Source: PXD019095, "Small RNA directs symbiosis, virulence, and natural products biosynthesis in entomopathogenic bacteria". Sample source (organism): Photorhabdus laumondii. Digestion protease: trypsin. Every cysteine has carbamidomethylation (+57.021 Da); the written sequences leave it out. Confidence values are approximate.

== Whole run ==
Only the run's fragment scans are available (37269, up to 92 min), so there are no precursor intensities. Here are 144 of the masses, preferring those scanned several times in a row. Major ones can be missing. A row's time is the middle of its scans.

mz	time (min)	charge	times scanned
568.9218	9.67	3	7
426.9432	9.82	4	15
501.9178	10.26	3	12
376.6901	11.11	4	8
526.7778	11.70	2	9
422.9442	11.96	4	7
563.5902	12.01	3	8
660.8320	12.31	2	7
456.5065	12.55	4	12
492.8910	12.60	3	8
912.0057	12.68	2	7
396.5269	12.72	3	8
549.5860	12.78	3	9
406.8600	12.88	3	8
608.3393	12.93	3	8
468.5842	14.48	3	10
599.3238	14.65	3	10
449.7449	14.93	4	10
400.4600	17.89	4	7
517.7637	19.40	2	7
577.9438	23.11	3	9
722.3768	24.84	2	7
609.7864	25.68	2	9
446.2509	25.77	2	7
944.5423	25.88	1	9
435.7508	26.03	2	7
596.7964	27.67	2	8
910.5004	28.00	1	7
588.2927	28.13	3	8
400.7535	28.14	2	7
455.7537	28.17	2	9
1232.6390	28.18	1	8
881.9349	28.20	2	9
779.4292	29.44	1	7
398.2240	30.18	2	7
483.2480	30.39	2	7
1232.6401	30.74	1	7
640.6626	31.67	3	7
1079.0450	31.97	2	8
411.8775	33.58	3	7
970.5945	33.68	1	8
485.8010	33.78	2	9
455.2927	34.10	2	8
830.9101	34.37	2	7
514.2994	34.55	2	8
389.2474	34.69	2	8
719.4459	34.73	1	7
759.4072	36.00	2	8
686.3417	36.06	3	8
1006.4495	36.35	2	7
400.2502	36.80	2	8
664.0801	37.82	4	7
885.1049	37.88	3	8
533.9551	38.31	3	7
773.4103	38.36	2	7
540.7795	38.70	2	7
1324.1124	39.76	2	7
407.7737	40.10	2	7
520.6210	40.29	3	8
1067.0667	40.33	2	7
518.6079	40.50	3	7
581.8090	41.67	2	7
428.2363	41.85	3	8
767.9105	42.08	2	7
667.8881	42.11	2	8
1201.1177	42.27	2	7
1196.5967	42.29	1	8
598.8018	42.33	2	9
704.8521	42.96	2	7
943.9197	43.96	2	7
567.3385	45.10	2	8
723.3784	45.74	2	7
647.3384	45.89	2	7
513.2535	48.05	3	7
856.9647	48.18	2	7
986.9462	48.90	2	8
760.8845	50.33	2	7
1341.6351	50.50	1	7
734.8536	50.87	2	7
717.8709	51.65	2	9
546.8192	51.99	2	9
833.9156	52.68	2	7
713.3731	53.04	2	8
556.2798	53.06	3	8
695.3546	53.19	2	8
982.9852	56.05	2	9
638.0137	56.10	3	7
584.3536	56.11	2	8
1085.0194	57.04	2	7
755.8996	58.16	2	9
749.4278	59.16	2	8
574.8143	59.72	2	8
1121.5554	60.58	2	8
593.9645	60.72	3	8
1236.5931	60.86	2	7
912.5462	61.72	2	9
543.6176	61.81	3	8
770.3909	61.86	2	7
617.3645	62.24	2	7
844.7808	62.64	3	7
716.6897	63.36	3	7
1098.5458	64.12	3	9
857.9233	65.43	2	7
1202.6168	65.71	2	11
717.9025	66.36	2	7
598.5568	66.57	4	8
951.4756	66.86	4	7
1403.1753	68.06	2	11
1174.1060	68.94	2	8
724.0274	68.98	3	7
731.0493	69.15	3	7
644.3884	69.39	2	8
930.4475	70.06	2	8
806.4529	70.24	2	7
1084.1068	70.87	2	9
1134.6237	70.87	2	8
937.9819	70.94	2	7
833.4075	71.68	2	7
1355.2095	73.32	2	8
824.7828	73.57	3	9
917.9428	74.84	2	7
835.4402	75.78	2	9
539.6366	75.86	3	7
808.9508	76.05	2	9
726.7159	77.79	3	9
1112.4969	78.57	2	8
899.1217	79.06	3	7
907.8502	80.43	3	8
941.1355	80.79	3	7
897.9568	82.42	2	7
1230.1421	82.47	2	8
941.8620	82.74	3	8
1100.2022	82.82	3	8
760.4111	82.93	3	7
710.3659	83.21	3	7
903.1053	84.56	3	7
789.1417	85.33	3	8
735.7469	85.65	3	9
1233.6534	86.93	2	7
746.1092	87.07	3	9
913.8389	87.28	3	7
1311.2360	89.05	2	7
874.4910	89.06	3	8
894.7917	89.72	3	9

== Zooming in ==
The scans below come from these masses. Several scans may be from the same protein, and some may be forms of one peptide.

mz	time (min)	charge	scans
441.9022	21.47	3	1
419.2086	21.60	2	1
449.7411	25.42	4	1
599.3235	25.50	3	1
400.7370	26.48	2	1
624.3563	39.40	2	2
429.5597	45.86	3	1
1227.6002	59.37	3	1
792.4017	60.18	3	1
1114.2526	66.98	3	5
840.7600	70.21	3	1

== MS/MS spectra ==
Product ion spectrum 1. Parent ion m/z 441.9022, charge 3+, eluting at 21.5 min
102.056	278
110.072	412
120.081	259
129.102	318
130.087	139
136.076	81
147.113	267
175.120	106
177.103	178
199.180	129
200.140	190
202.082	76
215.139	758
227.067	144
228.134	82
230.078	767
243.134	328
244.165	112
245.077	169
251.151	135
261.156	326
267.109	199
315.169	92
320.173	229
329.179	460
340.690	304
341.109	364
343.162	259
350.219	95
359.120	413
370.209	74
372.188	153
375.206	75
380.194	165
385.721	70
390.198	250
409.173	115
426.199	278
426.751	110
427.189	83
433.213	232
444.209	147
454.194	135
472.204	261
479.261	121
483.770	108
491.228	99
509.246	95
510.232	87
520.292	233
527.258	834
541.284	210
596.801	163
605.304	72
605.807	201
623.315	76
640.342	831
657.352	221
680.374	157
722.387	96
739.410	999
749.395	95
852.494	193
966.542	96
Assigned peaks: y1 at 147.113 | y2 at 261.156 | y3 at 390.198 | y4 at 527.258 | y5 at 640.342 | y6 at 739.410 | y6++ at 370.209 | y7 at 852.494 | y7++ at 426.751 | y8 at 966.542 | y8++ at 483.770 | y9++ at 541.284 | y10++ at 605.807 | b2 at 243.134 | b4 at 472.204 | y1-H2O at 129.102 | y1-NH3 at 130.087 | y3-H2O at 372.188 | y4-H2O at 509.246 | y4-NH3 at 510.232 | y5-NH3 at 623.315 | y6-NH3 at 722.387 | y10-H2O++ at 596.801 | b4-H2O at 454.194 | a2 at 215.139 | a4 at 444.209 | int NI-CO at 200.140 | int DN-CO at 202.082 | int ED-H2O at 227.067 | int NI at 228.134 | int DN at 230.078 | int ED at 245.077 | int IH at 251.151 | int HE at 267.109 | int EDN-H2O at 341.109 | int DNI at 343.162 | int VIH at 350.219 | int EDN at 359.120 | int IHE at 380.194 | int VIHE at 479.261 | immonium E at 102.056 | immonium H at 110.072
Suggested sequence: IEDNIVIHENK (very high, 99%)

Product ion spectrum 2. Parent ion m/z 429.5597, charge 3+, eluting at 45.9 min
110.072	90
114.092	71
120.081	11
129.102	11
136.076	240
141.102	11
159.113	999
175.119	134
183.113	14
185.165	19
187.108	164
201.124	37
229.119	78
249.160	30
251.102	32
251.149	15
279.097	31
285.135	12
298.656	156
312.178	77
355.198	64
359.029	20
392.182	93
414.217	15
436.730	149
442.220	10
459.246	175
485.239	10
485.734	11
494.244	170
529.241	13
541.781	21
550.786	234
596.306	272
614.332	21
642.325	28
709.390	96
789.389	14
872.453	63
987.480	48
Assigned peaks: y1 at 175.119 | y2 at 312.178 | y3 at 459.246 | y4 at 596.306 | y4++ at 298.656 | y5 at 709.390 | y5++ at 355.198 | y6 at 872.453 | y6++ at 436.730 | y7 at 987.480 | y7++ at 494.244 | y8++ at 550.786 | b2 at 187.108 | y3-NH3 at 442.220 | y7-H2O++ at 485.239 | y7-NH3++ at 485.734 | y8-H2O++ at 541.781 | a2 at 159.113 | int LD-CO at 201.124 | int LD at 229.119 | int DY-CO at 251.102 | int LH at 251.149 | int DY at 279.097 | int HF at 285.135 | int LDY at 392.182 | int YLH at 414.217 | int DYLH at 529.241 | immonium H at 110.072 | immonium F at 120.081 | immonium Y at 136.076
Suggested sequence: SVLDYLHFHR (very high, 99%)

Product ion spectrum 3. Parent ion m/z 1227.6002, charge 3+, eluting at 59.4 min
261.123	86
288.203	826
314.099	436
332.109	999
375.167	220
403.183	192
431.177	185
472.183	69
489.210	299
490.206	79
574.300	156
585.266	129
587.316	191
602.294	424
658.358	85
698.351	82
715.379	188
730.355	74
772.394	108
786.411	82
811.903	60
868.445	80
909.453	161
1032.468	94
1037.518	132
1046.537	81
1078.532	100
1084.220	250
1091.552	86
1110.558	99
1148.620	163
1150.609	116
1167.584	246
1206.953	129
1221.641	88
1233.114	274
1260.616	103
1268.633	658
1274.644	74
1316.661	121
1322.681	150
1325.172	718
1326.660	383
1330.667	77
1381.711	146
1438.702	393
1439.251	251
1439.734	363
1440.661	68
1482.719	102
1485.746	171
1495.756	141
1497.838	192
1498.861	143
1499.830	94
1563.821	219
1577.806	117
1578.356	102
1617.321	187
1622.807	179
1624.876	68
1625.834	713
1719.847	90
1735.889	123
Assigned peaks: y2 at 288.203 | y5 at 587.316 | y6 at 658.358 | y7 at 772.394 | y8 at 909.453 | y9 at 1037.518 | y10 at 1150.609 | y11 at 1221.641 | y12 at 1322.681 | y13 at 1485.746 | y14 at 1622.807 | y14++ at 811.903 | y15 at 1735.889 | y15++ at 868.445 | y20++ at 1110.558 | y21++ at 1167.584 | y22++ at 1233.114 | y23++ at 1268.633 | y24++ at 1325.172 | y25++ at 1381.711 | y26++ at 1438.702 | y27++ at 1495.756 | y29++ at 1625.834 | b3 at 332.109 | b4 at 431.177 | b9 at 1032.468 | y24-NH3++ at 1316.661 | y29-NH3++ at 1617.321 | b3-H2O at 314.099 | a4 at 403.183 | int PY at 261.123 | int PYN at 375.167 | int PYNN at 489.210 | int PYNNI at 602.294 | int PYNNII at 715.379 | int PYNN iso1 at 490.206
Suggested sequence: DTDVPYNNIIAMNENAAVLHYTALQHNAPSDIR (very high, 99%)

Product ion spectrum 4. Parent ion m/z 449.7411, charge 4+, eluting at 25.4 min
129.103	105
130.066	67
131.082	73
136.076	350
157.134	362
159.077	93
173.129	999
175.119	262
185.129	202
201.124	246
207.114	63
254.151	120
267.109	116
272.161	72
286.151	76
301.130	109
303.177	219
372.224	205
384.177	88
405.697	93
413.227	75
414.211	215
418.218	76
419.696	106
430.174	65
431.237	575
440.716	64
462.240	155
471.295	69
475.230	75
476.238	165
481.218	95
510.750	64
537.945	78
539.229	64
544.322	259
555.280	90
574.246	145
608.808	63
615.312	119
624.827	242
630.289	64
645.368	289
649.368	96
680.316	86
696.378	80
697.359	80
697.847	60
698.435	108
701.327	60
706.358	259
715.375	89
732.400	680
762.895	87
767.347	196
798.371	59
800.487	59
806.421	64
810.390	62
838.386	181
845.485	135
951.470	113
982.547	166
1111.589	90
Assigned peaks: y1 at 175.119 | y2 at 303.177 | y3 at 431.237 | y4 at 544.322 | y5 at 645.368 | y6 at 732.400 | y7 at 845.485 | y8 at 982.547 | y9 at 1111.589 | y10++ at 624.827 | y11++ at 706.358 | y12++ at 762.895 | y13++ at 806.421 | y13+++ at 537.945 | b2 at 185.129 | b3 at 272.161 | b8 at 951.470 | b8++ at 476.238 | b11+++ at 418.218 | y2-NH3 at 286.151 | y3-H2O at 413.227 | y3-NH3 at 414.211 | y6-NH3 at 715.375 | y11-H2O++ at 697.359 | y11-NH3++ at 697.847 | b3-H2O at 254.151 | a2 at 157.134 | int AS-CO at 131.082 | int AS at 159.077 | int SL-CO at 173.129 | int SL at 201.124 | int HE at 267.109 | int YH at 301.130 | int YHE at 430.174 | immonium Y at 136.076
Suggested sequence: LASLYHEHISTLQQR (very high, 99%)

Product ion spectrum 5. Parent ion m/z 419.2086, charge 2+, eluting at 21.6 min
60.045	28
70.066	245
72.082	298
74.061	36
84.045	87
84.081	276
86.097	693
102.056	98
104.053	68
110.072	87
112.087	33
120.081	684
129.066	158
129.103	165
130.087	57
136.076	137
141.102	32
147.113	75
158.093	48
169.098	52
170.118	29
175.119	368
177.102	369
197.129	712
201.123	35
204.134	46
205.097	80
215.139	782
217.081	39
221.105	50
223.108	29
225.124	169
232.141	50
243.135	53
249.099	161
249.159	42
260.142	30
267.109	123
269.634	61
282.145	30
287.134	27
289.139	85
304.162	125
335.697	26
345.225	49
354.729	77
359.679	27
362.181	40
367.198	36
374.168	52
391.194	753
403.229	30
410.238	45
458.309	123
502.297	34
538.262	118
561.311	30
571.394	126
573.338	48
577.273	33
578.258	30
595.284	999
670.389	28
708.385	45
Assigned peaks: y1 at 175.119 | y2 at 304.162 | y3 at 391.194 | y4 at 538.262 | y4++ at 269.634 | y5 at 595.284 | b2 at 243.135 | y1-NH3 at 158.093 | y2-NH3 at 287.134 | y3-NH3 at 374.168 | y5-H2O at 577.273 | y5-NH3 at 578.258 | y5-H2O++ at 289.139 | b2-H2O at 225.124 | b3-H2O at 282.145 | a1 at 102.056 | a2 at 215.139 | int GF-CO at 177.102 | int GF at 205.097 | int SE at 217.081 | immonium S at 60.045 | immonium E-H2O at 84.045 | immonium L/I at 86.097 | immonium R-NH3 at 112.087 | immonium F at 120.081
Suggested sequence: EIGFSER (very high, 99%)

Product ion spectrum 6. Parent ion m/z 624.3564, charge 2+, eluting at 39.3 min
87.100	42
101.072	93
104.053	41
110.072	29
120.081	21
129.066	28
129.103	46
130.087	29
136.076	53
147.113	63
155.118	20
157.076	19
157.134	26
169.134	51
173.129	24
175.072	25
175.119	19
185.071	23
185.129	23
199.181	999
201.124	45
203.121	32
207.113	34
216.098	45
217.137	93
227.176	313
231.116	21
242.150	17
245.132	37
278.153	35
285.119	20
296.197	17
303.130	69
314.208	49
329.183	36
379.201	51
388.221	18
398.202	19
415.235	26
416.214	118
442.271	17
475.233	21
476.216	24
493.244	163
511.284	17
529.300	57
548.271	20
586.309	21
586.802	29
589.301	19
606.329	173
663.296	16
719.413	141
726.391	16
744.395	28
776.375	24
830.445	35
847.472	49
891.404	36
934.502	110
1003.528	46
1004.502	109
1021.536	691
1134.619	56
Assigned peaks: y1 at 147.113 | y2 at 278.153 | y3 at 379.201 | y4 at 493.244 | y5 at 606.329 | y6 at 719.413 | y7 at 847.472 | y8 at 934.502 | y9 at 1021.536 | y10 at 1134.619 | b2 at 227.176 | b3 at 314.208 | b5 at 529.300 | y1-H2O at 129.103 | y1-NH3 at 130.087 | y4-H2O at 475.233 | y4-NH3 at 476.216 | y5-NH3 at 589.301 | y7-NH3 at 830.445 | y7-H2O++ at 415.235 | y9-H2O at 1003.528 | y9-NH3 at 1004.502 | b3-H2O at 296.197 | a2 at 199.181 | int IS-CO at 173.129 | int SS at 175.072 | int IS at 201.124 | int SQ at 216.098 | int QI at 242.150 | int SSQ-H2O at 285.119 | int SSQ at 303.130 | int SQI at 329.183 | int ISSQ at 416.214 | int SQII at 442.271 | immonium Q at 101.072 | immonium M at 104.053
Suggested sequence: IISSQIINTMK (very high, 99%)

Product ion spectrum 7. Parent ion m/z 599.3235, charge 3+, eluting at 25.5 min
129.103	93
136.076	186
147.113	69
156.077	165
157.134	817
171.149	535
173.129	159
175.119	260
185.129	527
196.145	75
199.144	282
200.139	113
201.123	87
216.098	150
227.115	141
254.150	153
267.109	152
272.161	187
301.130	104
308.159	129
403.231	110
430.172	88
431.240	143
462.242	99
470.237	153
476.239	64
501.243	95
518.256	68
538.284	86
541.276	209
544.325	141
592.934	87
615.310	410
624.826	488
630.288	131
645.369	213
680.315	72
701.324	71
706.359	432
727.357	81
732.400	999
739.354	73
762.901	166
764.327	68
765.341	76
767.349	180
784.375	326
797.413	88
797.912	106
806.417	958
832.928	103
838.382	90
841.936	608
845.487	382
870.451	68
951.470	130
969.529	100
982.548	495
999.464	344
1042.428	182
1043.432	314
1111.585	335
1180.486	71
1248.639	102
Same neutral mass as scan 4, in a different charge state and at about the same time. Recurring here: that scan's y6, y7, y8, y9, y10++, y11++, y12++ and y13++.
Assigned peaks: y1 at 175.119 | y3 at 431.240 | y4 at 544.325 | y5 at 645.369 | y6 at 732.400 | y7 at 845.487 | y8 at 982.548 | y9 at 1111.585 | y10 at 1248.639 | y10++ at 624.826 | y11++ at 706.359 | y12++ at 762.901 | y13++ at 806.417 | y14++ at 841.936 | b2 at 185.129 | b3 at 272.161 | b8 at 951.470 | b8++ at 476.239 | y13-H2O++ at 797.413 | y14-H2O++ at 832.928 | b3-H2O at 254.150 | a2 at 157.134 | int SL-CO at 173.129 | int SL at 201.123 | int HE at 267.109 | int YH at 301.130 | int YHE at 430.172 | int SLYH at 501.243 | immonium Y at 136.076 | y13-H2O++ iso1 at 797.912
Suggested sequence: LASLYHEHISTLQQR (very high, 99%)

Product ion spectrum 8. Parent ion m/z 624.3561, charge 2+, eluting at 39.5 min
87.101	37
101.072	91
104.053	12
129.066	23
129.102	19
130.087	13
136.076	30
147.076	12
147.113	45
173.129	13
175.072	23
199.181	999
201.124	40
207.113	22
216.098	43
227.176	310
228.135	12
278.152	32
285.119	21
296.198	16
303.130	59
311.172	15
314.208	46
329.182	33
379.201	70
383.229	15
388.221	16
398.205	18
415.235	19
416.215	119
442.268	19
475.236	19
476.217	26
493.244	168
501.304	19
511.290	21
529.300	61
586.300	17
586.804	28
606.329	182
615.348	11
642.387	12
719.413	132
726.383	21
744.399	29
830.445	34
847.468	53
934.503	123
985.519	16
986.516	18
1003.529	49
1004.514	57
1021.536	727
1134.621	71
Same precursor as scan 6 and at about the same time. Shared peaks include that scan's y3, y4, y5, y6, y7, y8, y9 and y10.
Assigned peaks: y1 at 147.113 | y2 at 278.152 | y3 at 379.201 | y4 at 493.244 | y5 at 606.329 | y6 at 719.413 | y7 at 847.468 | y8 at 934.503 | y9 at 1021.536 | y10 at 1134.621 | b2 at 227.176 | b3 at 314.208 | b5 at 529.300 | b6 at 642.387 | y1-H2O at 129.102 | y1-NH3 at 130.087 | y4-H2O at 475.236 | y4-NH3 at 476.217 | y7-NH3 at 830.445 | y7-H2O++ at 415.235 | y9-H2O at 1003.529 | y9-NH3 at 1004.514 | b3-H2O at 296.198 | b4-H2O at 383.229 | a2 at 199.181 | a5 at 501.304 | p-H2O++ at 615.348 | int SS-CO at 147.076 | int IS-CO at 173.129 | int SS at 175.072 | int IS at 201.124 | int SQ at 216.098 | int IN at 228.135 | int SSQ-H2O at 285.119 | int SSQ at 303.130 | int SQI-H2O at 311.172 | int SQI at 329.182 | int ISSQ at 416.215 | int SQII at 442.268 | immonium Q at 101.072 | immonium M at 104.053
Suggested sequence: IISSQIINTMK (very high, 99%)

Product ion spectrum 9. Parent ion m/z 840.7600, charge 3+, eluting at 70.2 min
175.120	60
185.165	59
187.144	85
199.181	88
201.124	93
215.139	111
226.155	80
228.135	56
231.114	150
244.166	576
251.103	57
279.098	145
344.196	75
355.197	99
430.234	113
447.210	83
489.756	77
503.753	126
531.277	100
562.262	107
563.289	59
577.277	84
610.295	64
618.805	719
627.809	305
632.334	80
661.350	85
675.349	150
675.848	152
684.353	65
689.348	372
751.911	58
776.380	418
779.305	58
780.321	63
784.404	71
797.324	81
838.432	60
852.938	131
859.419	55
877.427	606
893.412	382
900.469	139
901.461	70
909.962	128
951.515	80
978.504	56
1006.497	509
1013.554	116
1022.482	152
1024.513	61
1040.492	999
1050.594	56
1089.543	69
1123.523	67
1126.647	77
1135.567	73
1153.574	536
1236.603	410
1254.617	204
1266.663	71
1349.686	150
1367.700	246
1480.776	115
Assigned peaks: y2 at 244.166 | y4 at 430.234 | y5 at 531.277 | y7 at 689.348 | y8 at 776.380 | y9 at 877.427 | y10 at 1040.492 | y12 at 1266.663 | b8 at 893.412 | b8++ at 447.210 | b9 at 1006.497 | b9++ at 503.753 | b10 at 1153.574 | b11 at 1254.617 | b11++ at 627.809 | b12 at 1367.700 | b12++ at 684.353 | b13 at 1480.776 | y2-H2O at 226.155 | y3-H2O at 355.197 | y9-H2O at 859.419 | y10-H2O at 1022.482 | b11-H2O at 1236.603 | b11-H2O++ at 618.805 | b12-H2O at 1349.686 | b12-H2O++ at 675.349 | a9 at 978.504 | int TL-CO at 187.144 | int TL at 215.139 | int NL at 228.135 | b12-H2O++ iso1 at 675.848
Suggested sequence: IANHNLDDLFTLIYTSGTTGEPK (very high, 99%)

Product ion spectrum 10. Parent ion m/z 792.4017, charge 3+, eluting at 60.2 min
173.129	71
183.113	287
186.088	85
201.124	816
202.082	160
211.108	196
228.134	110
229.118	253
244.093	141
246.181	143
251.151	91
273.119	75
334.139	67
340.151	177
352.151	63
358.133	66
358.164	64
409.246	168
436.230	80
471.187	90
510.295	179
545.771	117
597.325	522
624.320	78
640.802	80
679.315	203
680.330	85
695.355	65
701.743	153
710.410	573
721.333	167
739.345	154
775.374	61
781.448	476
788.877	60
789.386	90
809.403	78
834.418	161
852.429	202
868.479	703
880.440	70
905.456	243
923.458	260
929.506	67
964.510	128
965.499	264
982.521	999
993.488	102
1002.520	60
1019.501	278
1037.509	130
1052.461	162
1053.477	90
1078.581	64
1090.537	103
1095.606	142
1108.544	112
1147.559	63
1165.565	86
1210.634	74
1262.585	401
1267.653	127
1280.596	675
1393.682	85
Assigned peaks: y2 at 246.181 | y3 at 409.246 | y4 at 510.295 | y5 at 597.325 | y6 at 710.410 | y7 at 781.448 | y8 at 868.479 | y9 at 982.521 | y10 at 1095.606 | y11 at 1210.634 | y12 at 1267.653 | b2 at 229.118 | b3 at 358.164 | b6 at 739.345 | b7 at 852.429 | b8 at 923.458 | b9 at 1037.509 | b10 at 1108.544 | b11 at 1165.565 | b12 at 1280.596 | b12++ at 640.802 | b13 at 1393.682 | y9-H2O at 964.510 | y9-NH3 at 965.499 | y10-NH3 at 1078.581 | b2-H2O at 211.108 | b3-H2O at 340.151 | b4-H2O at 471.187 | b6-H2O at 721.333 | b7-H2O at 834.418 | b8-H2O at 905.456 | b9-H2O at 1019.501 | b10-H2O at 1090.537 | b10-H2O++ at 545.771 | b11-H2O at 1147.559 | b12-H2O at 1262.585 | b15-H2O++ at 788.877 | a2 at 201.124 | int AN at 186.088 | int NS at 202.082 | int IN at 228.134 | int AGD at 244.093 | int IH at 251.151 | int NSA at 273.119 | int STY-H2O at 334.139 | int STY at 352.151 | int NAGD at 358.133 | int HLAN at 436.230 | b15-H2O++ iso1 at 789.386
Suggested sequence: EVEMIHLANAGDINSALSTYVK (very high, 99%)

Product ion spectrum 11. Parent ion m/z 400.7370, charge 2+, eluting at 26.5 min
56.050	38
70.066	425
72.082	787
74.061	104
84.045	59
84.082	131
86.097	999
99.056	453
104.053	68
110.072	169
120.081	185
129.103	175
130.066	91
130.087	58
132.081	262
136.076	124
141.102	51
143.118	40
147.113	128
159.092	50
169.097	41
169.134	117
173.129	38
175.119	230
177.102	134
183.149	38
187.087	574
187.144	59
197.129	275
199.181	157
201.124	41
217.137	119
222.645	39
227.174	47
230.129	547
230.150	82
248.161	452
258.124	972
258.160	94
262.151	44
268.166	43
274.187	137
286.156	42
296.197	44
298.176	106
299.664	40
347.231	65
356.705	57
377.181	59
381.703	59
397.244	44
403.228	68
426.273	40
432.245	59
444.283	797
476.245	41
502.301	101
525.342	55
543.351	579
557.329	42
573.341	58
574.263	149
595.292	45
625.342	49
Assigned peaks: y1 at 147.113 | y2 at 248.161 | y3 at 347.231 | y4 at 444.283 | y4++ at 222.645 | y5 at 543.351 | b2 at 258.124 | y1-H2O at 129.103 | y1-NH3 at 130.087 | y2-H2O at 230.150 | y4-H2O at 426.273 | y5-H2O at 525.342 | y6-NH3++ at 356.705 | a2 at 230.129 | int VP-CO at 169.134 | int VT-CO at 173.129 | int VP at 197.129 | int VT at 201.124 | int WV-CO at 258.160 | int WV at 286.156 | int VPV at 296.197 | int PVT at 298.176 | int VPVT at 397.244 | immonium P at 70.066 | immonium V at 72.082 | immonium T at 74.061 | immonium K-NH3 at 84.082 | immonium W at 159.092
Suggested sequence: AWVPVTK (very high, 99%)

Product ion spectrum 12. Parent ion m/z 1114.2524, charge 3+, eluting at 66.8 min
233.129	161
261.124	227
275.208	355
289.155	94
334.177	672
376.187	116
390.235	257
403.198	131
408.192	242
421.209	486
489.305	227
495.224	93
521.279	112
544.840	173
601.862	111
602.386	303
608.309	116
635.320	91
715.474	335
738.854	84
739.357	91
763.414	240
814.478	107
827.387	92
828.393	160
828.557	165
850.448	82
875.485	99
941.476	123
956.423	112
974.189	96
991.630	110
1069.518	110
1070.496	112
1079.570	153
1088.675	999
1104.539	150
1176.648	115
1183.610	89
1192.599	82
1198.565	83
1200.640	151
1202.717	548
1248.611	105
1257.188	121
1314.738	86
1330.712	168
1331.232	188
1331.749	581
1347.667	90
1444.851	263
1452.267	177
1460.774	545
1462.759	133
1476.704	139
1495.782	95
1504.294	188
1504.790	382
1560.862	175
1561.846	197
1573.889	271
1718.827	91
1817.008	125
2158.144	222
Assigned peaks: no assignments
Suggested sequence: no peptide assigned

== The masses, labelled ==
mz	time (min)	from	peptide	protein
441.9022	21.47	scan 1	IEDNIVIHENK	pepQ
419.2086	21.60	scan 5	EIGFSER	pepQ
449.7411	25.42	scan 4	LASLYHEHISTLQQR	pepQ
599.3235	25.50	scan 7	LASLYHEHISTLQQR	pepQ
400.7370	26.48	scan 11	AWVPVTK	pepQ
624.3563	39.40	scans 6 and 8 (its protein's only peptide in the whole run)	IISSQIINTMK	Photorhabdus luminescens subsp. laumondii TTO1 complete genome segment 7/17 (Q7N5D8) (rests on one peptide)
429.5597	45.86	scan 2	SVLDYLHFHR	pepQ
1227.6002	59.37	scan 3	DTDVPYNNIIAMNENAAVLHYTALQHNAPSDIR	pepQ
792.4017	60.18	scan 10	EVEMIHLANAGDINSALSTYVK	pepQ
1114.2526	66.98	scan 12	not assigned	-
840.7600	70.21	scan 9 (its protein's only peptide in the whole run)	IANHNLDDLFTLIYTSGTTGEPK	AMP-binding protein (A0A6L9JPM4) (rests on one peptide)

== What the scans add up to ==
- Scans 1, 2, 3, 4, 5, 7, 10 and 11: 7 peptides of Xaa-Pro dipeptidase (pepQ, Q7MZ93). These scans cover residues 4-18, 58-64, 103-124, 139-145, 151-160, 210-242 and 423-433 of its 444 residues.